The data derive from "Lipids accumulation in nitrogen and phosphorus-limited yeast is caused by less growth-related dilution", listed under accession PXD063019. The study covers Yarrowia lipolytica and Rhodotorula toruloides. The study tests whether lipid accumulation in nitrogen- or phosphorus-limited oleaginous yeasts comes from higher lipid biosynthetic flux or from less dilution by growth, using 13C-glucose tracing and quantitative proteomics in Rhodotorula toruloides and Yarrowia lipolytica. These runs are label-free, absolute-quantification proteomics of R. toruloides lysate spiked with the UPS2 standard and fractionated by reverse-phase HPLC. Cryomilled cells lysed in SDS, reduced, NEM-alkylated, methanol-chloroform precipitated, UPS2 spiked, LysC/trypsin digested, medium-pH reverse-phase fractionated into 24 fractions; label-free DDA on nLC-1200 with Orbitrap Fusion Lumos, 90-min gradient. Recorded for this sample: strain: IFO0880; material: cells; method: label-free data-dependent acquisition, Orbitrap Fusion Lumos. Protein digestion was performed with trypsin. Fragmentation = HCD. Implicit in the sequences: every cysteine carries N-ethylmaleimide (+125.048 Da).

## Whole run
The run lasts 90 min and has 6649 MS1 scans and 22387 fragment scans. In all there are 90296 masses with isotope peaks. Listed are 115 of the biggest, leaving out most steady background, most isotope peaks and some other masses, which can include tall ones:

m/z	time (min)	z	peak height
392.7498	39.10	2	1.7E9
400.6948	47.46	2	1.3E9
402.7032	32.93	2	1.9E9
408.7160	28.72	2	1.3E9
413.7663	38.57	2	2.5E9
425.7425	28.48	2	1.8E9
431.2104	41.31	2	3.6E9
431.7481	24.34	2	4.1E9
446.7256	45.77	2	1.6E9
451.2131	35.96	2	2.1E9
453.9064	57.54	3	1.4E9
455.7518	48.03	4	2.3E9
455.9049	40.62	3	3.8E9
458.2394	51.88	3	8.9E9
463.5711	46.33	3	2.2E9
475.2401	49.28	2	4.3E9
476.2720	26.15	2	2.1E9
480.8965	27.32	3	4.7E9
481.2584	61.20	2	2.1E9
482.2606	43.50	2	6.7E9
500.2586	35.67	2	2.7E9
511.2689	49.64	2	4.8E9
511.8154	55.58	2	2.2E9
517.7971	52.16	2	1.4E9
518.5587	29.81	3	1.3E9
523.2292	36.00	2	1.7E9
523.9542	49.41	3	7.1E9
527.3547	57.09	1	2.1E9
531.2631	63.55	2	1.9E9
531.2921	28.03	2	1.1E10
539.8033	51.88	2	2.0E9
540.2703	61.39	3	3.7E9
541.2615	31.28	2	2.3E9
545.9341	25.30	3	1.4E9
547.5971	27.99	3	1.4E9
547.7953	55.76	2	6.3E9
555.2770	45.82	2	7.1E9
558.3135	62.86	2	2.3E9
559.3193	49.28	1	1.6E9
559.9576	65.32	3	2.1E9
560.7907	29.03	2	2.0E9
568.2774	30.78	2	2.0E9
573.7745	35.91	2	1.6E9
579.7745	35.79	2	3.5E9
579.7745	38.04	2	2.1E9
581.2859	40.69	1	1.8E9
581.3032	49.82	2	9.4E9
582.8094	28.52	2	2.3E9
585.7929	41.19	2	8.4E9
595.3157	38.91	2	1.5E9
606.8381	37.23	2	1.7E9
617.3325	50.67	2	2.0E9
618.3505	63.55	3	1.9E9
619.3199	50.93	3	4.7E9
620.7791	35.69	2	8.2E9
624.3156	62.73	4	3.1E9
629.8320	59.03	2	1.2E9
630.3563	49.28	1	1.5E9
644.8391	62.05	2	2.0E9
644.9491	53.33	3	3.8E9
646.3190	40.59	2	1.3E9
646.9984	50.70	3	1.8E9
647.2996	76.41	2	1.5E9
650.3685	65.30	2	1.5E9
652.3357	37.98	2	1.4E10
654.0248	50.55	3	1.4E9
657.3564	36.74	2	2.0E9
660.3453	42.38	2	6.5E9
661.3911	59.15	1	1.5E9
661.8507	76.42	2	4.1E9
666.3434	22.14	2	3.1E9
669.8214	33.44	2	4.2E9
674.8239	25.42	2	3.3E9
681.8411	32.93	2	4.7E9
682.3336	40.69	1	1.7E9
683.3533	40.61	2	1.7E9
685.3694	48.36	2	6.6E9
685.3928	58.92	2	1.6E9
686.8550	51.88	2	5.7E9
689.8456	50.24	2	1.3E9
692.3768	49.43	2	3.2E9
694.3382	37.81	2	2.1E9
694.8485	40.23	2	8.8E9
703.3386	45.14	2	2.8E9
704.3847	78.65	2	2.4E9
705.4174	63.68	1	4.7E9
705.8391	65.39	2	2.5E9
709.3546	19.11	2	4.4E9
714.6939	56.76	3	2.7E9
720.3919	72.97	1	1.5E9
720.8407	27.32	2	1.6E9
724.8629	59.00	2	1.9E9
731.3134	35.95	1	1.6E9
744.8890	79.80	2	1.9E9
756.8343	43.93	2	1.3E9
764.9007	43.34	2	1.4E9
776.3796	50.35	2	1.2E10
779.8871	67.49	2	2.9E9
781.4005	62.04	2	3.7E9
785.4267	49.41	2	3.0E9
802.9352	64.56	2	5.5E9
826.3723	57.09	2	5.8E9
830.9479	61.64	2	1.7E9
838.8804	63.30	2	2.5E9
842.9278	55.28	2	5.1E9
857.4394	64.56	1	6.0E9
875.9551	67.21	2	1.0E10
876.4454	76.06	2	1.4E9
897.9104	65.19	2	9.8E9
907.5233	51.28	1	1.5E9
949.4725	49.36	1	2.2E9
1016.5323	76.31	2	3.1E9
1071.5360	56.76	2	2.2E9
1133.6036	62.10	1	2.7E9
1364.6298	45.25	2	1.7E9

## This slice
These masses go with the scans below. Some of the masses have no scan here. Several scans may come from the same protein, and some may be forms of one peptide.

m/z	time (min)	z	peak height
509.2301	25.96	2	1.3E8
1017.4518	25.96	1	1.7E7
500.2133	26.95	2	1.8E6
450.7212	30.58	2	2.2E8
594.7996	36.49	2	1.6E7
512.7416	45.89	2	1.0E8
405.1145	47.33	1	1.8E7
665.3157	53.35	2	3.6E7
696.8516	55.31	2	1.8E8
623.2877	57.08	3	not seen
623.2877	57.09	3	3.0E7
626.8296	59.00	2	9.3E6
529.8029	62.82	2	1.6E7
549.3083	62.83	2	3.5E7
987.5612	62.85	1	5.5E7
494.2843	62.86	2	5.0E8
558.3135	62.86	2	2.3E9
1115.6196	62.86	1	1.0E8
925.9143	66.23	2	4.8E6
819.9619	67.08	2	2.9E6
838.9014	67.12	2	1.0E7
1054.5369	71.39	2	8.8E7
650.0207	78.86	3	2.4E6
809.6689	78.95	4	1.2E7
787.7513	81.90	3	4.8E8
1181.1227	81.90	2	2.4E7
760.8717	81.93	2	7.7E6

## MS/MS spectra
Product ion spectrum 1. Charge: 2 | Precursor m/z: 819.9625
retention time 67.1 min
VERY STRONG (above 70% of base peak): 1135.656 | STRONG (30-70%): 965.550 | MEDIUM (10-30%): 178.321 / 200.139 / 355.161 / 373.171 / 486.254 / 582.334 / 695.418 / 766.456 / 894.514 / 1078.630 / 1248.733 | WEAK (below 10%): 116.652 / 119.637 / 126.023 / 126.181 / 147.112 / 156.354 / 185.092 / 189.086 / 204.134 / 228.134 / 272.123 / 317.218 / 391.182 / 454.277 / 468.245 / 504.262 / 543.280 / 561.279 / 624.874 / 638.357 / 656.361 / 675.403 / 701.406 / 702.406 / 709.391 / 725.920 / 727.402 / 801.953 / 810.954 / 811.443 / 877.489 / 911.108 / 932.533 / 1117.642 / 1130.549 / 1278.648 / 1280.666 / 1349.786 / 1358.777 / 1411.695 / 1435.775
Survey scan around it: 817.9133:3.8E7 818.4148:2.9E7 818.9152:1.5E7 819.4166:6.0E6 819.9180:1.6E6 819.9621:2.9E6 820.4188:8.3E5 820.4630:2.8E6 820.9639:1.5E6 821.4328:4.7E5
Assigned peaks:
y1 147.11
y2 204.13
y3 317.22
y4 454.28
y6 582.33
y7 695.42
y8 766.46
y9 894.51
y10 965.55
y11 1078.63
y12 1135.66
y13 1248.73
y13(2+) 624.87
y14 1349.79
y14(2+) 675.40
y15(2+) 725.92
b2 189.09
b4 391.18
b5 504.26
b15 1435.78
y9-NH3 877.49
b3-H2O 272.12
b4-H2O 373.17
b5-H2O 486.25
b6-H2O 543.28
b7-H2O 656.36
b8-H2O 727.40
b15-H2O(2+) 709.39
precursor-H2O(2+) 810.95
precursor-NH3(2+) 811.44
Peptide call: STTTIGLAQALGAHLGK (0.99)
Protein: C-1-tetrahydrofolate synthase, cytoplasmic (AAT19DRAFT_15366, A0A2T0A717)

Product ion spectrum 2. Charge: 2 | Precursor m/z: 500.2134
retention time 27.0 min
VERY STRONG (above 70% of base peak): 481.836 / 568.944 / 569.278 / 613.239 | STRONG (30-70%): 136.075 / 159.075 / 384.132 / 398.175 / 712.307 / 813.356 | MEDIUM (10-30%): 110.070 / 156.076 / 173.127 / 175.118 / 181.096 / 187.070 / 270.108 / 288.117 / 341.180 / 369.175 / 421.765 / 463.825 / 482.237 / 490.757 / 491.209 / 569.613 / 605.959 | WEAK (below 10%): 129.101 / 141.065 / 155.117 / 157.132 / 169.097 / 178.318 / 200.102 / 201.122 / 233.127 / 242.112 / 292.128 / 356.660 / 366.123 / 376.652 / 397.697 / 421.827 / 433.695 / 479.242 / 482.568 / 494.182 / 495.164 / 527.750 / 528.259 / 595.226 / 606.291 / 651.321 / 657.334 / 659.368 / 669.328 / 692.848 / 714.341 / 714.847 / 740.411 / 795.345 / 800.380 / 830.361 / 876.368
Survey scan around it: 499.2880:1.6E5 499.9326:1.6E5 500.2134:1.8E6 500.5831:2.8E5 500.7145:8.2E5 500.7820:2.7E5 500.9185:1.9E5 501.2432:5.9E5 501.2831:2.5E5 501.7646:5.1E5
Assigned peaks:
y1 156.08
y2 384.13
y4 613.24
y5 712.31
y5(2+) 356.66
y6 813.36
b2 187.07
b3 288.12
y2-H2O 366.12
y3-H2O 494.18
y3-NH3 495.16
y4-H2O 595.23
y6-H2O 795.35
y6-H2O(2+) 398.18
y7-H2O(2+) 433.70
b3-H2O 270.11
b4-H2O 369.18
a2 159.08
precursor-H2O(2+) 491.21
int TV-CO 173.13
int TV 201.12
immonium H 110.07
Peptide call: DATVTQCH (0.99)
Protein: C-1-tetrahydrofolate synthase, cytoplasmic (AAT19DRAFT_15366, A0A2T0A717)

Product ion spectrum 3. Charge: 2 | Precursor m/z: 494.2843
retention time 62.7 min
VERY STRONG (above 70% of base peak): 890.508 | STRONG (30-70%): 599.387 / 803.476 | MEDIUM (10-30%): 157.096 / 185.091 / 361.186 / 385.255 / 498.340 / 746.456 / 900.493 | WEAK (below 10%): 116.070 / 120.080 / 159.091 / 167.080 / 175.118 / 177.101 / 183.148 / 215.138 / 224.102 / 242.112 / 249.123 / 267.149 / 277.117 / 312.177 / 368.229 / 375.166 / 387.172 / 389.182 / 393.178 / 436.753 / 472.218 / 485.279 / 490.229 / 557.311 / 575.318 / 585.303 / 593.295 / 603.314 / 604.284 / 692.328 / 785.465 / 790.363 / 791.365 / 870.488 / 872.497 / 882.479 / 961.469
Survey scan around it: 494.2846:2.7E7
Assigned peaks:
y1 175.12
y3 385.26
y4 498.34
y5 599.39
y6 746.46
y7 803.48
y8 890.51
b2 185.09
b3 242.11
b4 389.18
b5 490.23
b6 603.31
y3-NH3 368.23
y7-H2O 785.47
y8-H2O 872.50
y8-H2O(2+) 436.75
b2-H2O 167.08
b3-H2O 224.10
b5-H2O 472.22
b6-H2O 585.30
a2 157.10
a4 361.19
a6 575.32
precursor-H2O(2+) 485.28
int TI 215.14
int FT 249.12
int SGFT 393.18
immonium F 120.08
Peptide call: PSGFTIPIR (0.99)
Protein: C-1-tetrahydrofolate synthase, cytoplasmic (AAT19DRAFT_15366, A0A2T0A717)

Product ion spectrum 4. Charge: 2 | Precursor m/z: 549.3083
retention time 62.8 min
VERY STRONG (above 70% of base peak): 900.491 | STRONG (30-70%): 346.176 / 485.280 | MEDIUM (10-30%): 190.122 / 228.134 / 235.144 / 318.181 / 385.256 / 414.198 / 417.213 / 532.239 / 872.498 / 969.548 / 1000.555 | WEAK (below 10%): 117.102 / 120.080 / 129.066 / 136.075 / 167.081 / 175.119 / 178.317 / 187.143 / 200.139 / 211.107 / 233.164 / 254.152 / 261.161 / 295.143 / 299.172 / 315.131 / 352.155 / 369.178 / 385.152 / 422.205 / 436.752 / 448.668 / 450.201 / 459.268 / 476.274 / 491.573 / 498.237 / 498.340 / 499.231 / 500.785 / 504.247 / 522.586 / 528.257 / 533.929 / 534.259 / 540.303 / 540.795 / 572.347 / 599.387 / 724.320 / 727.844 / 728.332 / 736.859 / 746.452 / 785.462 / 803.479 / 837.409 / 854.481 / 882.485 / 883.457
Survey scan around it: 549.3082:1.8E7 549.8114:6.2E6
Against scan 3, the neutral mass is about 110.05 Da heavier. Recurring here: that scan's y1, y3, y4, y5, y6 and y7. Shifted by that mass: scan 3's b2 to 295.14 (b4 here), b4 to 499.23 (b6 here).
Assigned peaks:
y1 175.12
y3 385.26
y4 498.34
y5 599.39
y6 746.45
y7 803.48
y8 872.50
y8(2+) 436.75
y9 969.55
y9(2+) 485.28
b2 129.07
b4 295.14
b6 499.23
y7-H2O 785.46
y8-H2O 854.48
y9-H2O(2+) 476.27
precursor-H2O(2+) 540.30
precursor-NH3(2+) 540.80
immonium F 120.08
Peptide call: GAPS[-18.0106]GFTIPIR (0.90)
Protein: C-1-tetrahydrofolate synthase, cytoplasmic (AAT19DRAFT_15366, A0A2T0A717)

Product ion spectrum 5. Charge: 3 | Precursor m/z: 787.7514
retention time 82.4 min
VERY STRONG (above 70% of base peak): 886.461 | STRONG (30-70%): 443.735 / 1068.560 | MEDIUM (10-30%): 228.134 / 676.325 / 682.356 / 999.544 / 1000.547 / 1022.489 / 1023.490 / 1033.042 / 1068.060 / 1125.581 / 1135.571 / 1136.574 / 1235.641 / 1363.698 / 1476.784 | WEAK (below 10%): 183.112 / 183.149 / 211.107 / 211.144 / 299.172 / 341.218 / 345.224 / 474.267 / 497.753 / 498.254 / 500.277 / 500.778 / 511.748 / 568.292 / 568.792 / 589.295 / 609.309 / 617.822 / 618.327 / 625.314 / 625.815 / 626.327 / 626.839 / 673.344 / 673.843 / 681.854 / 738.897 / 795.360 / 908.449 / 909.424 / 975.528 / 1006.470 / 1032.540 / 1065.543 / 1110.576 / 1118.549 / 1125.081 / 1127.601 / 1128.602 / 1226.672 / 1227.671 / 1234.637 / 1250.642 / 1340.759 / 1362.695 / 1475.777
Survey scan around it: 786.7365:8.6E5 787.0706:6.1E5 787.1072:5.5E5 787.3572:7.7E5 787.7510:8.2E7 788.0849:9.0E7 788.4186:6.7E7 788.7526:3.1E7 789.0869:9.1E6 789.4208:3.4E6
Assigned peaks:
y3 345.22
y4 474.27
y5 589.30
y6 676.33
y8 886.46
y8(2+) 443.74
y9 999.54
y9(2+) 500.28
y10 1127.60
y11 1226.67
b2 228.13
b3 299.17
b10 1022.49
b10(2+) 511.75
b11 1135.57
b11(2+) 568.29
b12 1234.64
b12(2+) 617.82
b13 1362.70
b13(2+) 681.85
b14 1475.78
y10-NH3 1110.58
b2-NH3 211.11
b11-NH3 1118.55
b12-NH3(2+) 609.31
b13-NH3(2+) 673.34
int LP-CO 183.15
int LP 211.14
int IVQ 341.22
b12(2+)+i 618.33
b13-NH3(2+)+i 673.84
y9+i 1000.55
b10+i 1023.49
b11+i 1136.57
Peptide call: LNADSDVHGIIVQLPLSDEIGR (0.99)
Protein: C-1-tetrahydrofolate synthase, cytoplasmic (AAT19DRAFT_15366, A0A2T0A717)

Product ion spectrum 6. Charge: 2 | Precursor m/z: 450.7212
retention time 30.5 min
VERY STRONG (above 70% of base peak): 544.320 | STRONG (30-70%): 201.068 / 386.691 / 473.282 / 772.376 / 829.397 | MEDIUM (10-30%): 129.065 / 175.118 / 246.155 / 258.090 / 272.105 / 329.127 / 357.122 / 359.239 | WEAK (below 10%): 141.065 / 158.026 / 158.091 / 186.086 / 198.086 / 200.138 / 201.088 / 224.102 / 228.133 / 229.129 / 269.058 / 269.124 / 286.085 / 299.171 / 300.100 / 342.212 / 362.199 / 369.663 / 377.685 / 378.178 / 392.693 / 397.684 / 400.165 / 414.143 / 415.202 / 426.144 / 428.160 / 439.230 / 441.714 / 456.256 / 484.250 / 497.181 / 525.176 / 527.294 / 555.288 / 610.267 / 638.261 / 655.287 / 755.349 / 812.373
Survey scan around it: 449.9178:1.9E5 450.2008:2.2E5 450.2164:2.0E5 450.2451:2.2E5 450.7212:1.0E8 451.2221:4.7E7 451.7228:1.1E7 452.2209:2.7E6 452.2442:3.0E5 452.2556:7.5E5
Assigned peaks:
y1 175.12
y2 246.16
y3 359.24
y4 473.28
y5 544.32
y6 772.38
y6(2+) 386.69
y7 829.40
y7(2+) 415.20
b2 129.07
b3 357.12
b4 428.16
b6 655.29
y1-NH3 158.09
y2-NH3 229.13
y3-NH3 342.21
y4-NH3 456.26
y5-NH3 527.29
y6-NH3 755.35
y6-NH3(2+) 378.18
y7-NH3 812.37
b5-NH3 525.18
b6-NH3 638.26
a3 329.13
a4 400.17
precursor-H2O(2+) 441.71
int AN 186.09
int NL-CO 200.14
int NL 228.13
int GC-CO 258.09
int CA-CO 272.11
int GC 286.09
int ANL 299.17
int CA 300.10
int CAN 414.14
Peptide call: AGCANLAR (0.99)
Protein: C-1-tetrahydrofolate synthase, cytoplasmic (AAT19DRAFT_15366, A0A2T0A717)

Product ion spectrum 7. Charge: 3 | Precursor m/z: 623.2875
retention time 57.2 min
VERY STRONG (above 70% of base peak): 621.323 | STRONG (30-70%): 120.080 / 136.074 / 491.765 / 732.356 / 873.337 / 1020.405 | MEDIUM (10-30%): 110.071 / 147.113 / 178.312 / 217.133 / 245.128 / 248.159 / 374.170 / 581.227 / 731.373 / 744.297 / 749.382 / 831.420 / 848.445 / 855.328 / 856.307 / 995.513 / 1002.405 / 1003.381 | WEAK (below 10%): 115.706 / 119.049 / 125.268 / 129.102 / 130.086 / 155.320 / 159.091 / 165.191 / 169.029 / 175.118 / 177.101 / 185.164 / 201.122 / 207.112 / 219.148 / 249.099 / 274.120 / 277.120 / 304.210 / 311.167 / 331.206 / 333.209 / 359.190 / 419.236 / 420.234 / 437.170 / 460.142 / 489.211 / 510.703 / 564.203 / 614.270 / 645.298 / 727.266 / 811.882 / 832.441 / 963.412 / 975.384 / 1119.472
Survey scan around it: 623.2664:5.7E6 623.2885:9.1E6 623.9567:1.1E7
Assigned peaks:
y1 147.11
y2 248.16
y5 621.32
y5(2+) 311.17
y6 749.38
y7 848.45
y8 995.51
b5 581.23
b6 744.30
b7 873.34
b7(2+) 437.17
b8 1020.41
b8(2+) 510.70
b9 1119.47
y1-H2O 129.10
y1-NH3 130.09
y3-H2O 359.19
y6-H2O 731.37
y6-NH3 732.36
y7-NH3 831.42
b2-NH3 249.10
b5-NH3 564.20
b6-NH3 727.27
b7-H2O 855.33
b7-NH3 856.31
b8-H2O 1002.41
b8-NH3 1003.38
int PF-CO 217.13
int PF 245.13
int EF 277.12
int PFE 374.17
immonium H 110.07
immonium F 120.08
immonium Y 136.07
Peptide call: QHGEEYEFVQPFETK (0.99)
Protein: BY PROTMAP: gi|342320347|gb|EGU12288.1| putative Hydrolase, TatD family protein [Rhodotorula glutinis ATCC 204091] (FGENESH: predicted gene_18.50, A0A0K3CRB0)

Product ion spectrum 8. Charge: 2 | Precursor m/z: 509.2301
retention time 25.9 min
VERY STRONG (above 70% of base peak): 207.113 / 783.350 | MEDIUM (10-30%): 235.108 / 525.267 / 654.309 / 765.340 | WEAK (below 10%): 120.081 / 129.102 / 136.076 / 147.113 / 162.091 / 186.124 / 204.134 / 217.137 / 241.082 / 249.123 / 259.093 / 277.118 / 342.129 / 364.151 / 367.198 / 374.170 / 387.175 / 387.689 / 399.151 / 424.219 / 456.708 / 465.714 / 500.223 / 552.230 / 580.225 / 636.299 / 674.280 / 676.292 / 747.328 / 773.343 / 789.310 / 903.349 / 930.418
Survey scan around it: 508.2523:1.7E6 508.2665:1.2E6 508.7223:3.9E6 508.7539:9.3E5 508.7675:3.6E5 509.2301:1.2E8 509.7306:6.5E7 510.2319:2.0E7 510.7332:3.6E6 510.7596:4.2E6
Assigned peaks:
y1 147.11
y2 204.13
y3 367.20
y4 424.22
y5 525.27
y6 654.31
y7 783.35
y8 930.42
y8(2+) 465.71
b2 235.11
b3 364.15
y1-H2O 129.10
y2-H2O 186.12
y6-H2O 636.30
y7-H2O 765.34
y8-H2O(2+) 456.71
a2 207.11
precursor-H2O(2+) 500.22
int EE-H2O 241.08
int FE-CO 249.12
int EE 259.09
int FE 277.12
immonium F 120.08
immonium Y 136.08
Peptide call: SFEETGYGK (0.99)
Protein: C-1-tetrahydrofolate synthase, cytoplasmic (AAT19DRAFT_15366, A0A2T0A717)

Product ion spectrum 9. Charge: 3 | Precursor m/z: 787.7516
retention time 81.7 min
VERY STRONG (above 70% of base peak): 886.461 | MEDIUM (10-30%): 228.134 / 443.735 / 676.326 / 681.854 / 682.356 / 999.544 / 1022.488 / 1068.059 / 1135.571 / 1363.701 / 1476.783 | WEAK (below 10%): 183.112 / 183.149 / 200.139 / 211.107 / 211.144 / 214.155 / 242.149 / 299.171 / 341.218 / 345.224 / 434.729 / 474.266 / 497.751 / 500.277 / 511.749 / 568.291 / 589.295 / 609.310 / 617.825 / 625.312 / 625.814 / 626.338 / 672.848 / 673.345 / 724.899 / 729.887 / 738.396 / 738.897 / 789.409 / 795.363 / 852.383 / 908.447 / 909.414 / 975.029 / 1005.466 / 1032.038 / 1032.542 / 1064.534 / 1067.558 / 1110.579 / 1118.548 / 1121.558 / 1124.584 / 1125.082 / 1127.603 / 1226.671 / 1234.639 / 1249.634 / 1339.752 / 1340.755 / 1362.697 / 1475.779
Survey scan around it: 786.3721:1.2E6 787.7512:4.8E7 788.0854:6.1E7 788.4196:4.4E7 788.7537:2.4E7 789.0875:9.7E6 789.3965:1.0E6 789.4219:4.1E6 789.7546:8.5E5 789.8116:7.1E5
Same precursor as scan 5. Recurring here: scan 5's y5, y6, y8, y8(2+), y9, y9(2+), y10 and y11.
Assigned peaks:
y3 345.22
y4 474.27
y5 589.30
y6 676.33
y7 789.41
y8 886.46
y8(2+) 443.74
y9 999.54
y9(2+) 500.28
y10 1127.60
y11 1226.67
y12 1339.75
y19(2+) 1032.04
y20(2+) 1067.56
y21(2+) 1124.58
b2 228.13
b3 299.17
b8 852.38
b9 909.41
b10 1022.49
b10(2+) 511.75
b11 1135.57
b11(2+) 568.29
b12 1234.64
b12(2+) 617.83
b13 1362.70
b13(2+) 681.85
b14 1475.78
b14(2+) 738.40
y8-H2O(2+) 434.73
y10-NH3 1110.58
b2-NH3 211.11
b10-NH3 1005.47
b11-NH3 1118.55
b12-NH3(2+) 609.31
b13-H2O(2+) 672.85
b13-NH3(2+) 673.35
b14-NH3(2+) 729.89
a2 200.14
int LP-CO 183.15
int LP 211.14
int QL-CO 214.16
int QL 242.15
int IVQ 341.22
b13(2+)+i 682.36
b14(2+)+i 738.90
y12+i 1340.76
b13+i 1363.70
b14+i 1476.78
Peptide call: LNADSDVHGIIVQLPLSDEIGR (0.99)
Protein: C-1-tetrahydrofolate synthase, cytoplasmic (AAT19DRAFT_15366, A0A2T0A717)

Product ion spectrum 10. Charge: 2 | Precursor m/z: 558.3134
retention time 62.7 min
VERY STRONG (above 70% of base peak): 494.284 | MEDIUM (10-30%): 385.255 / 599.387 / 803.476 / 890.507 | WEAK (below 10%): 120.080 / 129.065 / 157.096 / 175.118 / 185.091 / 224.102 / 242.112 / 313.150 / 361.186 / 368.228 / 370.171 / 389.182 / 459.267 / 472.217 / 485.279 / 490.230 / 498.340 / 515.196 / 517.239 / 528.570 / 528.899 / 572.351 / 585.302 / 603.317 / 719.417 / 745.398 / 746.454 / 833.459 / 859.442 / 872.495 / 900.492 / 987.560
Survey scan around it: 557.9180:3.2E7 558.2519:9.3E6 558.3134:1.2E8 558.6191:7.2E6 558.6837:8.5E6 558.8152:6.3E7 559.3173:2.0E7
Relative to scan 4, this peptide measures about 18.01 Da heavier. Shared peaks include that scan's b2, y1, y3, y4, y5, y6 and y7. Moved by the same mass, divided by the ion's charge: that scan's b4 to 313.15, b6 to 517.24, y8 to 890.51, y9 to 987.56, y9(2+) to 494.28.
Assigned peaks:
y1 175.12
y3 385.26
y4 498.34
y5 599.39
y6 746.45
y7 803.48
y8 890.51
y9 987.56
y9(2+) 494.28
b2 129.07
b4 313.15
b5 370.17
b6 517.24
y3-NH3 368.23
y8-H2O 872.50
y9-H2O(2+) 485.28
int PS-CO 157.10
int PS 185.09
int PSG-H2O 224.10
int PSG 242.11
int PSGF 389.18
int PSGFT 490.23
immonium F 120.08
Peptide call: GAPSGFTIPIR (0.99)
Protein: C-1-tetrahydrofolate synthase, cytoplasmic (AAT19DRAFT_15366, A0A2T0A717)

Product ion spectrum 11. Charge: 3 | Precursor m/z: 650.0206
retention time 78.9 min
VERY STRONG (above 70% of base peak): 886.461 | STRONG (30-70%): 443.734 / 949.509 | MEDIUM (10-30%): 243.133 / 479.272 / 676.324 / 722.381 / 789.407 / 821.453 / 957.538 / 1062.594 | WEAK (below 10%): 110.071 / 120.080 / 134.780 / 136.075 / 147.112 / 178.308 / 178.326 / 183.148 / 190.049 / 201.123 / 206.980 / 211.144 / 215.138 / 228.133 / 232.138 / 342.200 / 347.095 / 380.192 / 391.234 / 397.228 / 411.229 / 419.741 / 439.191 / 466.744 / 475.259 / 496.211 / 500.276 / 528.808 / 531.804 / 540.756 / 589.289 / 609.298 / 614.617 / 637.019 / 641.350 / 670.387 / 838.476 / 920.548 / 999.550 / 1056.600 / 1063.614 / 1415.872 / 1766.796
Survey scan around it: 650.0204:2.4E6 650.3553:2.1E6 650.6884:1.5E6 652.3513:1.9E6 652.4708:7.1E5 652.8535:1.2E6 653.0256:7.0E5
Against scan 5, the neutral mass is about 413.19 Da lighter. Recurring here: scan 5's y5, y6, y8, y8(2+), y9 and y9(2+). Shifted by that mass, divided by the ion's charge: scan 5's b10 to 609.30 (b6 here), b11 to 722.38 (b7 here), b12 to 821.45 (b8 here), b12(2+) to 411.23 (b8(2+) here), b13 to 949.51 (b9 here).
Assigned peaks:
y2 232.14
y5 589.29
y6 676.32
y7 789.41
y8 886.46
y8(2+) 443.73
y9 999.55
y9(2+) 500.28
y12(2+) 670.39
b4 439.19
b5 496.21
b6 609.30
b7 722.38
b8 821.45
b8(2+) 411.23
b9 949.51
b9(2+) 475.26
b10 1062.59
b10(2+) 531.80
b9-NH3(2+) 466.74
int LP-CO 183.15
int LS 201.12
int LP 211.14
int EI-CO 215.14
int VQ 228.13
int EI 243.13
immonium H 110.07
Peptide call: SDVHGIIVQLPLSDEIGR (0.99)
Protein: C-1-tetrahydrofolate synthase, cytoplasmic (AAT19DRAFT_15366, A0A2T0A717)

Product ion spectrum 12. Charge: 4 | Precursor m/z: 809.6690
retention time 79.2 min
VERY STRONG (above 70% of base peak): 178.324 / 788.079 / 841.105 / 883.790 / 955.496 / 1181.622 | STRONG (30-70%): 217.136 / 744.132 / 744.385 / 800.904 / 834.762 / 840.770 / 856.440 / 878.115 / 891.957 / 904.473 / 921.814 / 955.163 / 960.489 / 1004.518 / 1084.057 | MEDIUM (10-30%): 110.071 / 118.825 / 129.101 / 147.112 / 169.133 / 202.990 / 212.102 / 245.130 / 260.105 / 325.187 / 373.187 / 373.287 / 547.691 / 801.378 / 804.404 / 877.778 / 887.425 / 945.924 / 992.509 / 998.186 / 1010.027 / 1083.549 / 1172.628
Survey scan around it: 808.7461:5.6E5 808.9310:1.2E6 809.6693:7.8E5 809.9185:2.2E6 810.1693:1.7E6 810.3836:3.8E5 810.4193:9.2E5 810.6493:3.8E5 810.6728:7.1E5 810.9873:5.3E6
Assigned peaks:
y1 147.11
y9 904.47
y17(2+) 856.44
y18(2+) 891.96
y19(2+) 960.49
y20(2+) 1010.03
y21(2+) 1083.55
y23(2+) 1181.62
y23(3+) 788.08
y25(3+) 840.77
y26(3+) 883.79
y28(3+) 955.16
b2 245.13
b3 373.19
y1-H2O 129.10
y23-H2O(2+) 1172.63
a2 217.14
int MQ 260.11
immonium H 110.07
y25(3+)+i 841.11
y28(3+)+i 955.50
y21(2+)+i 1084.06
Peptide call: IMQTLEGTPVFVHAGPFANIAHGNSSILADK (0.90)
Protein: C-1-tetrahydrofolate synthase, cytoplasmic (AAT19DRAFT_15366, A0A2T0A717)

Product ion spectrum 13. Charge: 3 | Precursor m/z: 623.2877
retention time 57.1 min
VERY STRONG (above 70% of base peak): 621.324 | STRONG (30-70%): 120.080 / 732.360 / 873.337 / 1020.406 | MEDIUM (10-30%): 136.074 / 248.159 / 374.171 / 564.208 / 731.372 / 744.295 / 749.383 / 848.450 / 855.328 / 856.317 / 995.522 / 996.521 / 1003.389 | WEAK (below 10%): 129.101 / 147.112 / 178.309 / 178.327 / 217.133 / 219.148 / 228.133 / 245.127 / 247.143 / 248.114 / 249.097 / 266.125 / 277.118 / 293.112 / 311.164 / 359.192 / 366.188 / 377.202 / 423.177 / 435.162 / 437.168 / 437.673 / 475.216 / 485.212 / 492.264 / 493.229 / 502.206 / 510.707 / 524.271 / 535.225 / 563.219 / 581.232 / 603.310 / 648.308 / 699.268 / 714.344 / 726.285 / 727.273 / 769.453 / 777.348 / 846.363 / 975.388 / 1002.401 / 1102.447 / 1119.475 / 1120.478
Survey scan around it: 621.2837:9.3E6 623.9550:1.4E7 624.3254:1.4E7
Same precursor as scan 7 and at about the same time. Recurring here: that scan's b9, y1, y2, y5, y5(2+), y6, y7 and y8.
Assigned peaks:
y1 147.11
y2 248.16
y3 377.20
y4 524.27
y5 621.32
y5(2+) 311.16
y6 749.38
y7 848.45
y8 995.52
b2 266.13
b5 581.23
b6 744.30
b7 873.34
b7(2+) 437.17
b8 1020.41
b8(2+) 510.71
b9 1119.48
y1-H2O 129.10
y3-H2O 359.19
y5-H2O 603.31
y6-H2O 731.37
y6-NH3 732.36
y6-H2O(2+) 366.19
b2-H2O 248.11
b2-NH3 249.10
b4-NH3 435.16
b5-H2O 563.22
b5-NH3 564.21
b6-H2O 726.29
b6-NH3 727.27
b7-H2O 855.33
b7-NH3 856.32
b8-H2O 1002.40
b9-NH3 1102.45
int PF-CO 217.13
int FV-CO 219.15
int VQ 228.13
int PF 245.13
int FV 247.14
int EF 277.12
int EY 293.11
int PFE 374.17
int PFET 475.22
immonium F 120.08
immonium Y 136.07
y8+i 996.52
b9+i 1120.48
Peptide call: QHGEEYEFVQPFETK (0.99)
Protein: BY PROTMAP: gi|342320347|gb|EGU12288.1| putative Hydrolase, TatD family protein [Rhodotorula glutinis ATCC 204091] (FGENESH: predicted gene_18.50, A0A0K3CRB0)

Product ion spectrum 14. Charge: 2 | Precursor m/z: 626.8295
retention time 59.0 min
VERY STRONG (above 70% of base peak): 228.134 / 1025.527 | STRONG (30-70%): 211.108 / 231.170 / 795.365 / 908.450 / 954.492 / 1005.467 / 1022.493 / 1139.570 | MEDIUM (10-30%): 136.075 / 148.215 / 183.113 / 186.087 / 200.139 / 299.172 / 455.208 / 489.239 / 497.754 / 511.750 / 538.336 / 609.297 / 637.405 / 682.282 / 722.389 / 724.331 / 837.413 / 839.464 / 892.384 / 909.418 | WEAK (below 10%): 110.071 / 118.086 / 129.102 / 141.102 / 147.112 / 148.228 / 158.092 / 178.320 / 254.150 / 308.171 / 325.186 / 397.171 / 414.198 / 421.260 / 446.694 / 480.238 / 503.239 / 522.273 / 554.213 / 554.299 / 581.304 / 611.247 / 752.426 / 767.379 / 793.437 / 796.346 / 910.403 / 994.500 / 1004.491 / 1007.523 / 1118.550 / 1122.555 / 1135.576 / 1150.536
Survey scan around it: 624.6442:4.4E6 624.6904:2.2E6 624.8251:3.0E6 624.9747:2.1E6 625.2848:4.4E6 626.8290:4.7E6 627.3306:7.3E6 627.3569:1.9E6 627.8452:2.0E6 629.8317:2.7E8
Against scan 5, the neutral mass is about 1108.59 Da lighter. The peaks in common include scan 5's b2, b3, b10, b10(2+) and b11. Shifted by that mass: scan 5's y11 to 118.09 (y1 here).
Assigned peaks:
y1 118.09
y2 231.17
y5 538.34
y6 637.41
y7 752.43
y8 839.46
y9 954.49
y10 1025.53
y11 1139.57
b2 228.13
b3 299.17
b4 414.20
b9(2+) 455.21
b10 1022.49
b10(2+) 511.75
b11 1135.58
y10-H2O 1007.52
b2-NH3 211.11
b4-NH3 397.17
b9-NH3 892.38
b9-NH3(2+) 446.69
b10-H2O 1004.49
b10-NH3 1005.47
b10-NH3(2+) 503.24
b11-NH3 1118.55
a2 200.14
a10 994.50
int NA-CO 158.09
int NA 186.09
int HGI 308.17
int HGII 421.26
immonium H 110.07
Peptide call: LNADSDVHGIIV (0.99)
Protein: C-1-tetrahydrofolate synthase, cytoplasmic (AAT19DRAFT_15366, A0A2T0A717)

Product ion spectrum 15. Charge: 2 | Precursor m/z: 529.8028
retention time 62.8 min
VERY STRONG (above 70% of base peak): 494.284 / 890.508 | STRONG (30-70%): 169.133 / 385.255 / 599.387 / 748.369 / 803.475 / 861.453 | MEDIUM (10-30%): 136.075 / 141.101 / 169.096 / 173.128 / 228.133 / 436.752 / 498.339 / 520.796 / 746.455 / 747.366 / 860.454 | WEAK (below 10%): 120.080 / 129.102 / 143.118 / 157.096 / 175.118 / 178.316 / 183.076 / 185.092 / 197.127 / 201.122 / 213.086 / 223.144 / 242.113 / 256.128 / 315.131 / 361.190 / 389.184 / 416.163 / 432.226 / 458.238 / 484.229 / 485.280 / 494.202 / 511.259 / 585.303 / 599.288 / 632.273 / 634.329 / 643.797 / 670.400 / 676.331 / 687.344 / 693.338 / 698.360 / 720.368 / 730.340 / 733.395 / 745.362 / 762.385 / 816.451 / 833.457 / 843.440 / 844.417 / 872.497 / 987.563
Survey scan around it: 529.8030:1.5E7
Against scan 10, this peptide measures about 57.02 Da lighter. Recurring here: that scan's y3, y4, y5, y6, y7, y8, y9 and y9(2+). Moved by the same mass: scan 10's b4 to 256.13 (b3 here).
Assigned peaks:
y1 175.12
y3 385.26
y4 498.34
y5 599.39
y6 746.46
y7 803.48
y8 890.51
y9 987.56
y9(2+) 494.28
b2 169.10
b3 256.13
y8-H2O 872.50
y8-H2O(2+) 436.75
y9-H2O(2+) 485.28
a2 141.10
a3 228.13
precursor-H2O(2+) 520.80
int PS-CO 157.10
int PS 185.09
int PSG 242.11
int PSGF 389.18
immonium F 120.08
Peptide call: APSGFTIPIR (0.99)
Protein: C-1-tetrahydrofolate synthase, cytoplasmic (AAT19DRAFT_15366, A0A2T0A717)

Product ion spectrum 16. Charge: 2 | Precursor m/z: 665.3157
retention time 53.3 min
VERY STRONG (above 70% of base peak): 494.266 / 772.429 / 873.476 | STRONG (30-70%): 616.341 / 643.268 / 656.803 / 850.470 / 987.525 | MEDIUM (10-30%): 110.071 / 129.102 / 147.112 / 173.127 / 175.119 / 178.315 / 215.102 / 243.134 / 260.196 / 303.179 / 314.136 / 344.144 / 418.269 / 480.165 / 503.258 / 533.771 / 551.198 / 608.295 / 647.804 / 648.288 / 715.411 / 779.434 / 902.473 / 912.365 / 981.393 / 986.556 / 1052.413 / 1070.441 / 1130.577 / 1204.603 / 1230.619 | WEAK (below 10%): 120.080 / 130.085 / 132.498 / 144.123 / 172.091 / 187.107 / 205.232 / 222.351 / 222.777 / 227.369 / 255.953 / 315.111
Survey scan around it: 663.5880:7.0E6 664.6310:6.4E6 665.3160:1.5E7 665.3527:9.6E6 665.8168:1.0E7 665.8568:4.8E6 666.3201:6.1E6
Assigned peaks:
y1 147.11
y2 260.20
y4 418.27
y7 779.43
y8 850.47
y9 987.53
y9(2+) 494.27
y10(2+) 608.30
b3 480.17
b4 551.20
b7 912.37
b9 1070.44
y1-H2O 129.10
y1-NH3 130.09
b8-H2O 981.39
b9-H2O 1052.41
a2 315.11
precursor-NH3(2+) 656.80
int VS 187.11
immonium H 110.07
immonium F 120.08
Peptide call: NCHADFVSALK (0.99)
Protein: BY PROTMAP: gi|342320347|gb|EGU12288.1| putative Hydrolase, TatD family protein [Rhodotorula glutinis ATCC 204091] (FGENESH: predicted gene_18.50, A0A0K3CRB0)
Probably mixed in: VDELTGVIAEQR/2 at m/z 665.35, with y1 175.12, b2 215.10, y2 303.18, b3 344.14, y4 503.26, y5 616.34, y6 715.41, y7 772.43, y8 873.48, y9 986.56

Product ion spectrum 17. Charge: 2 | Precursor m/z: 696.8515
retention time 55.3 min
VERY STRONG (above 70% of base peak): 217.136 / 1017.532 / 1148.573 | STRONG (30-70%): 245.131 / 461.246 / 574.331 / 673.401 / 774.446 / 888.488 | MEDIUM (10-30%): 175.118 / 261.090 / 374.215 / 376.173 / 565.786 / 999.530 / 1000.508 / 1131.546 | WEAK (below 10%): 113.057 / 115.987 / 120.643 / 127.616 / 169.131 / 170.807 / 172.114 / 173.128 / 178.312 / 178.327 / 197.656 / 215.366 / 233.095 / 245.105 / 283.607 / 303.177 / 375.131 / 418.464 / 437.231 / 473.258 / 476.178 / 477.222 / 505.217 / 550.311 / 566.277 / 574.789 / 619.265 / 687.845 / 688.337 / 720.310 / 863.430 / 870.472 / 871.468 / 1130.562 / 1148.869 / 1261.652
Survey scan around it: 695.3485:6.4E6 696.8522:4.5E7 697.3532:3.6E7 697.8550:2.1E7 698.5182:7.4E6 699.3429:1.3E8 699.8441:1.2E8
Assigned peaks:
y1 175.12
y2 303.18
y3 374.22
y4 461.25
y5 574.33
y6 673.40
y7 774.45
y8 888.49
y9 1017.53
y10 1148.57
y10(2+) 574.79
y11 1261.65
b2 245.13
b3 376.17
b4 505.22
b6 720.31
y8-H2O 870.47
y8-NH3 871.47
y9-H2O 999.53
y9-NH3 1000.51
y10-H2O 1130.56
y10-NH3 1131.55
y10-H2O(2+) 565.79
y10-NH3(2+) 566.28
a2 217.14
a4 477.22
precursor-H2O(2+) 687.85
precursor-NH3(2+) 688.34
int ME-CO 233.10
int ME 261.09
int MEN 375.13
int MENT 476.18
Peptide call: MLMENTVLSAQR (0.99)
Protein: C-1-tetrahydrofolate synthase, cytoplasmic (AAT19DRAFT_15366, A0A2T0A717)

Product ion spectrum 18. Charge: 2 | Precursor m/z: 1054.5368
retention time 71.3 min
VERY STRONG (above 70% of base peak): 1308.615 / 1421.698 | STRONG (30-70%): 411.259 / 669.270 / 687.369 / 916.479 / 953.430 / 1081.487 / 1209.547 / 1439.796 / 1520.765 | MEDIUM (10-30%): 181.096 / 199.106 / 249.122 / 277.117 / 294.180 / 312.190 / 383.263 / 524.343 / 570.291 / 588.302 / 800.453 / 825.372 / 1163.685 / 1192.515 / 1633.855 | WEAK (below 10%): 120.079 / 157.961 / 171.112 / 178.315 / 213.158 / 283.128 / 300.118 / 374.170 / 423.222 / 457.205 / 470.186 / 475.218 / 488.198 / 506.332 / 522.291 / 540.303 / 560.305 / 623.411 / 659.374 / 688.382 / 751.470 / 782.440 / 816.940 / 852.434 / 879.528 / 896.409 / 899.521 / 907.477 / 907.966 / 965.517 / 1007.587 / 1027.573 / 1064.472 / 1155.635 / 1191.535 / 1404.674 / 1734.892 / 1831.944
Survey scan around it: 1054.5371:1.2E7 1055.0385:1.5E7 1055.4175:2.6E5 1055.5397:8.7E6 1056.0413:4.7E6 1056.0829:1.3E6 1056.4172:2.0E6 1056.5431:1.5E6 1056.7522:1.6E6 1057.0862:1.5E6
Assigned peaks:
y2 283.13
y6 669.27
y7 825.37
y8 896.41
y9 953.43
y10 1081.49
y11 1209.55
y12 1308.62
y13 1421.70
y14 1520.77
y15 1633.86
y16 1734.89
y17 1831.94
y17(2+) 916.48
b2 277.12
b3 374.17
b4 475.22
b5 588.30
b6 687.37
b7 800.45
b8 899.52
b9 1027.57
b10 1155.64
b13 1439.80
y11-H2O 1191.54
y11-NH3 1192.52
y13-NH3 1404.67
y17-H2O(2+) 907.48
y17-NH3(2+) 907.97
b4-H2O 457.21
b5-H2O 570.29
b7-H2O 782.44
a2 249.12
a5 560.31
a6 659.37
int PT-CO 171.11
int PT-H2O 181.10
int PT 199.11
int LV 213.16
int PTL-H2O 294.18
int PDS 300.12
int PTL 312.19
int PTLV 411.26
int PDSST 488.20
int PTLVI 524.34
int PTLVIV 623.41
immonium F 120.08
Peptide call: FEPTLVIVQQGARPDSSTY (0.99)
Protein: C-1-tetrahydrofolate synthase, cytoplasmic (AAT19DRAFT_15366, A0A2T0A717)

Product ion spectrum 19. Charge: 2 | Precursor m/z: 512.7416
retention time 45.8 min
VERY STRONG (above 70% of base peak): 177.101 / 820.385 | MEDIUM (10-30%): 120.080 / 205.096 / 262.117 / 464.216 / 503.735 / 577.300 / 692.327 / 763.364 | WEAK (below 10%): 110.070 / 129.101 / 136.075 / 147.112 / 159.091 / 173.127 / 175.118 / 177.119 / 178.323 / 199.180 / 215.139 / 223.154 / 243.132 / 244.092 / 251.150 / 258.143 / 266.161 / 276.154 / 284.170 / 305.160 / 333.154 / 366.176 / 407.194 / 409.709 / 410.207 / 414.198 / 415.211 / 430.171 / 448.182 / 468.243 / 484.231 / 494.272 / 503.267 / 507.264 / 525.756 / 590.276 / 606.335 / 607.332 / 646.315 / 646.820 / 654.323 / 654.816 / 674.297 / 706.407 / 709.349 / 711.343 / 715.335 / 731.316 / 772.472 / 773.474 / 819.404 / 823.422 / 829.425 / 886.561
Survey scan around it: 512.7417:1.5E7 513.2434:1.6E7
Assigned peaks:
y1 147.11
y2 276.15
y3 407.19
y4 464.22
y5 577.30
y6 692.33
y7 763.36
y8 820.39
y9(2+) 484.23
b2 205.10
b3 262.12
b4 333.15
b5 448.18
y1-H2O 129.10
y2-H2O 258.14
b5-H2O 430.17
b8-H2O 731.32
a2 177.10
a4 305.16
precursor-H2O(2+) 503.74
int GAD 244.09
immonium F 120.08
Peptide call: GFGADIGMEK (0.99)
Protein: C-1-tetrahydrofolate synthase, cytoplasmic (AAT19DRAFT_15366, A0A2T0A717)

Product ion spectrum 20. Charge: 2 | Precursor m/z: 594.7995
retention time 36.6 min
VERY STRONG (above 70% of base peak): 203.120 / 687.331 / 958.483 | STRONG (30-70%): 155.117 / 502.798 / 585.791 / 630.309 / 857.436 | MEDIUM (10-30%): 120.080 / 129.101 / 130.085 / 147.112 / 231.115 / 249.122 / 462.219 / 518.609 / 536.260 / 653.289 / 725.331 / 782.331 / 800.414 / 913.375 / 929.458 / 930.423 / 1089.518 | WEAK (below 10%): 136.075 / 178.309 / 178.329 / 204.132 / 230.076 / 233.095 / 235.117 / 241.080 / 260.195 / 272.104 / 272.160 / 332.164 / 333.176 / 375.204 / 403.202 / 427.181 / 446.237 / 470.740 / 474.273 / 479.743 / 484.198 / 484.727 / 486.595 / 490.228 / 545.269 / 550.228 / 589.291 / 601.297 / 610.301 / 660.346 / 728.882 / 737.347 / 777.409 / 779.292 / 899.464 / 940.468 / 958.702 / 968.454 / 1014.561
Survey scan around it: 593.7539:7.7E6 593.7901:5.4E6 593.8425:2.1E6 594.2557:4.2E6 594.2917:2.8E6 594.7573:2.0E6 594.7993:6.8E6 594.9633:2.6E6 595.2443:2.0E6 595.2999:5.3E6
Assigned peaks:
y1 147.11
y2 204.13
y3 333.18
y4 462.22
y6 630.31
y7 687.33
y8 800.41
y9 857.44
y10 958.48
y10(2+) 479.74
y11 1089.52
y11(2+) 545.27
b2 231.12
b3 332.16
y1-H2O 129.10
y1-NH3 130.09
y10-H2O 940.47
y10-H2O(2+) 470.74
y11-H2O(2+) 536.26
a2 203.12
precursor-H2O(2+) 585.79
int MT 233.10
int TGL 272.16
int MTGL 403.20
int PAEQ[+0.9840] 427.18
Peptide call: VMTGLGPAEQ[+0.9840]GK (0.99)
Protein: C-1-tetrahydrofolate synthase, cytoplasmic (AAT19DRAFT_15366, A0A2T0A717)

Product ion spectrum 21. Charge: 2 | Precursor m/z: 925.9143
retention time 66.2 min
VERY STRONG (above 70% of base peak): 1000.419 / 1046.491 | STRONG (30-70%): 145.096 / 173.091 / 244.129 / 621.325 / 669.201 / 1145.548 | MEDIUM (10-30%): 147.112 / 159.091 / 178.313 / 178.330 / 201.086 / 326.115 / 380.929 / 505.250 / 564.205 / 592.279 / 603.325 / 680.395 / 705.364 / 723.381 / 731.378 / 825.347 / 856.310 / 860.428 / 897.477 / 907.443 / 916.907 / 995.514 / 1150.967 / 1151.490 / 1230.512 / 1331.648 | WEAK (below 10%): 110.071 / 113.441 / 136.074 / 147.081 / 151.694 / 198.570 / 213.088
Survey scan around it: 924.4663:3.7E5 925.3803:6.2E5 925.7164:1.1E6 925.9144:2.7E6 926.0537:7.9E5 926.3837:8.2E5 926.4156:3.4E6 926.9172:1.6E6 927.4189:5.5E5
Against scan 7, the neutral mass is about 17.03 Da lighter. The peaks in common include scan 7's y1, y5 and y8. Moved by the same mass: scan 7's b5 to 564.21, b7 to 856.31.
Assigned peaks:
y1 147.11
y5 621.33
y8 995.51
b5 564.21
b7 856.31
b10 1230.51
y5-H2O 603.33
y6-H2O 731.38
precursor-H2O(2+) 916.91
immonium H 110.07
immonium Y 136.07
Peptide call: [-17.0265]-QHGEEYEFVQPFETK (0.90)
Protein: BY PROTMAP: gi|342320347|gb|EGU12288.1| putative Hydrolase, TatD family protein [Rhodotorula glutinis ATCC 204091] (FGENESH: predicted gene_18.50, A0A0K3CRB0)

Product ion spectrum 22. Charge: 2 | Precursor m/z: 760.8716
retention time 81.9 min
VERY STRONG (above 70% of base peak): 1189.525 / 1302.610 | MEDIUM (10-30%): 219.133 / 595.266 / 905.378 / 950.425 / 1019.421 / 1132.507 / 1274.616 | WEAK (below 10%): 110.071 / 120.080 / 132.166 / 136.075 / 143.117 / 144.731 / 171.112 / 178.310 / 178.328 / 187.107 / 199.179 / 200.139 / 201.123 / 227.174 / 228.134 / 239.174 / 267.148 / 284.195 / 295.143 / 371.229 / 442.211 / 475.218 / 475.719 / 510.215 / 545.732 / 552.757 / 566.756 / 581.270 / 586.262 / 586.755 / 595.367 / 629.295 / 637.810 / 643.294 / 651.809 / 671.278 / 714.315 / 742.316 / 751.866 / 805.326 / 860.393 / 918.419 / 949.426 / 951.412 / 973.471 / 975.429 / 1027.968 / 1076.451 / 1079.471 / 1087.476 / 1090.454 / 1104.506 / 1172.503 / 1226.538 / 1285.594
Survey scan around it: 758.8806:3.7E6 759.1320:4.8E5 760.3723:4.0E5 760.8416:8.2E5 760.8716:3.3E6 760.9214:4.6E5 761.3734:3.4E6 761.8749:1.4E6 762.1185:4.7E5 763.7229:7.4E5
Assigned peaks:
y2 219.13
b6 671.28
b7 742.32
b8 905.38
b9 1019.42
b9(2+) 510.22
b10 1132.51
b10(2+) 566.76
b11 1189.53
b11(2+) 595.27
b12 1302.61
b12(2+) 651.81
y2-H2O 201.12
y4-H2O 371.23
b11-NH3 1172.50
b11-H2O(2+) 586.26
b11-NH3(2+) 586.76
b12-NH3 1285.59
b12-NH3(2+) 643.29
a2 187.11
a7 714.32
a10 1104.51
a12 1274.62
precursor-H2O(2+) 751.87
int IG-CO 143.12
int IG 171.11
int LL-CO 199.18
int NI-CO 200.14
int LL 227.17
int NI 228.13
int IGL 284.20
immonium H 110.07
immonium F 120.08
immonium Y 136.08
Peptide call: DVDGFHAYNIGLLS (0.99)
Protein: C-1-tetrahydrofolate synthase, cytoplasmic (AAT19DRAFT_15366, A0A2T0A717)

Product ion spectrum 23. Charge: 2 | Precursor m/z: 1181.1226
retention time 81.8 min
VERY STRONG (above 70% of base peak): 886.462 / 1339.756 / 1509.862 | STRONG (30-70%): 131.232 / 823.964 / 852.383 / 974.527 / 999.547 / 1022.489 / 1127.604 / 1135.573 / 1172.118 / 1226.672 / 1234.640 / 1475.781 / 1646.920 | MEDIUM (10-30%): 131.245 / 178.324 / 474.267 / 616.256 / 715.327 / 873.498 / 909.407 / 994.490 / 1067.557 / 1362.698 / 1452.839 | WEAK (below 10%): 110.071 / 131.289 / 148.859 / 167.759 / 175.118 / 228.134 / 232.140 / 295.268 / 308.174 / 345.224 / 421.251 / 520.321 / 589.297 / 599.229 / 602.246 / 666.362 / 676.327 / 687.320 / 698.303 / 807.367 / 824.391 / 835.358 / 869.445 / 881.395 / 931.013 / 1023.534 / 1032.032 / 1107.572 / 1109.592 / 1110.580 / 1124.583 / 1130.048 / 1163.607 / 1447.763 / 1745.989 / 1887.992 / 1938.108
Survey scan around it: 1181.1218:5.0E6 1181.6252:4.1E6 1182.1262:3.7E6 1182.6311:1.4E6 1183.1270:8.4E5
Same neutral mass as scan 5, at another charge. Shared peaks include that scan's y3, y4, y5, y6, y8, y9, y10 and y11.
Assigned peaks:
y1 175.12
y2 232.14
y3 345.22
y4 474.27
y5 589.30
y6 676.33
y8 886.46
y9 999.55
y10 1127.60
y11 1226.67
y12 1339.76
y13 1452.84
y14 1509.86
y15 1646.92
y15(2+) 823.96
y16 1745.99
y16(2+) 873.50
y17(2+) 931.01
y18(2+) 974.53
y19(2+) 1032.03
y20(2+) 1067.56
y21(2+) 1124.58
b2 228.13
b6 616.26
b7 715.33
b8 852.38
b9 909.41
b10 1022.49
b11 1135.57
b12 1234.64
b13 1362.70
b14 1475.78
b18 1887.99
y10-H2O 1109.59
y10-NH3 1110.58
y19-NH3(2+) 1023.53
b6-NH3 599.23
b7-NH3 698.30
b8-NH3 835.36
a8 824.39
a10 994.49
a11 1107.57
precursor-H2O(2+) 1172.12
int HGI 308.17
immonium H 110.07
Peptide call: LNADSDVHGIIVQLPLSDEIGR (0.99)
Protein: C-1-tetrahydrofolate synthase, cytoplasmic (AAT19DRAFT_15366, A0A2T0A717)

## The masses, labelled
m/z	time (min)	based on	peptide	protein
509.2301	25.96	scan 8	SFEETGYGK	C-1-tetrahydrofolate synthase, cytoplasmic (A0A2T0A717)
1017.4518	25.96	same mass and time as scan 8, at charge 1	SFEETGYGK	C-1-tetrahydrofolate synthase, cytoplasmic (A0A2T0A717)
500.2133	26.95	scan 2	DATVTQCH	C-1-tetrahydrofolate synthase, cytoplasmic (A0A2T0A717)
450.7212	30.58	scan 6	AGCANLAR	C-1-tetrahydrofolate synthase, cytoplasmic (A0A2T0A717)
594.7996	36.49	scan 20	VMTGLGPAEQ[+0.9840]GK	C-1-tetrahydrofolate synthase, cytoplasmic (A0A2T0A717)
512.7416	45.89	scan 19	GFGADIGMEK	C-1-tetrahydrofolate synthase, cytoplasmic (A0A2T0A717)
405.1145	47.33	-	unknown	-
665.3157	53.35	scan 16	NCHADFVSALK	BY PROTMAP: gi|342320347|gb|EGU12288.1| putative Hydrolase, TatD family protein [Rhodotorula glutinis ATCC 204091] (A0A0K3CRB0)
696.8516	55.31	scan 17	MLMENTVLSAQR	C-1-tetrahydrofolate synthase, cytoplasmic (A0A2T0A717)
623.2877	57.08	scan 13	QHGEEYEFVQPFETK	BY PROTMAP: gi|342320347|gb|EGU12288.1| putative Hydrolase, TatD family protein [Rhodotorula glutinis ATCC 204091] (A0A0K3CRB0)
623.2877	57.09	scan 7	QHGEEYEFVQPFETK	BY PROTMAP: gi|342320347|gb|EGU12288.1| putative Hydrolase, TatD family protein [Rhodotorula glutinis ATCC 204091] (A0A0K3CRB0)
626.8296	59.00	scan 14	LNADSDVHGIIV	C-1-tetrahydrofolate synthase, cytoplasmic (A0A2T0A717)
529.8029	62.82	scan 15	APSGFTIPIR	C-1-tetrahydrofolate synthase, cytoplasmic (A0A2T0A717)
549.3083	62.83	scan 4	GAPS[-18.0106]GFTIPIR	C-1-tetrahydrofolate synthase, cytoplasmic (A0A2T0A717)
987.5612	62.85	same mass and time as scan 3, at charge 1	PSGFTIPIR	C-1-tetrahydrofolate synthase, cytoplasmic (A0A2T0A717)
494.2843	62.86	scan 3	PSGFTIPIR	C-1-tetrahydrofolate synthase, cytoplasmic (A0A2T0A717)
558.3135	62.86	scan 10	GAPSGFTIPIR	C-1-tetrahydrofolate synthase, cytoplasmic (A0A2T0A717)
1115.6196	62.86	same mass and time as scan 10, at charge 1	GAPSGFTIPIR	C-1-tetrahydrofolate synthase, cytoplasmic (A0A2T0A717)
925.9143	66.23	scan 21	[-17.0265]-QHGEEYEFVQPFETK	BY PROTMAP: gi|342320347|gb|EGU12288.1| putative Hydrolase, TatD family protein [Rhodotorula glutinis ATCC 204091] (A0A0K3CRB0)
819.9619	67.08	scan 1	STTTIGLAQALGAHLGK	C-1-tetrahydrofolate synthase, cytoplasmic (A0A2T0A717)
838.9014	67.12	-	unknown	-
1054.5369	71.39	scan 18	FEPTLVIVQQGARPDSSTY	C-1-tetrahydrofolate synthase, cytoplasmic (A0A2T0A717)
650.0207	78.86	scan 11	SDVHGIIVQLPLSDEIGR	C-1-tetrahydrofolate synthase, cytoplasmic (A0A2T0A717)
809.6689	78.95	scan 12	IMQTLEGTPVFVHAGPFANIAHGNSSILADK	C-1-tetrahydrofolate synthase, cytoplasmic (A0A2T0A717)
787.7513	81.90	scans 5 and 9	LNADSDVHGIIVQLPLSDEIGR	C-1-tetrahydrofolate synthase, cytoplasmic (A0A2T0A717)
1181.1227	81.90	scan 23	LNADSDVHGIIVQLPLSDEIGR	C-1-tetrahydrofolate synthase, cytoplasmic (A0A2T0A717)
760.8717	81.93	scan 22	DVDGFHAYNIGLLS	C-1-tetrahydrofolate synthase, cytoplasmic (A0A2T0A717)

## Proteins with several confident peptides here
- Scans 1, 2, 3, 4, 5, 6, 8, 9, 10, 11, 12, 14, 15, 17, 18, 19, 20, 22 and 23: 16 peptides of C-1-tetrahydrofolate synthase, cytoplasmic (AAT19DRAFT_15366, A0A2T0A717). These scans cover residues 100-118, 157-178, 193-206, 259-266, 352-363, 455-471, 612-623, 691-721, 746-755, 809-816, 927-935 and 955-965 of its 1010 residues.
- Scans 7, 13, 16 and 21: 2 peptides of BY PROTMAP: gi|342320347|gb|EGU12288.1| putative Hydrolase, TatD family protein [Rhodotorula glutinis ATCC 204091] (FGENESH: predicted gene_18.50, A0A0K3CRB0). These scans cover residues 155-165 and 694-708 of its 767 residues.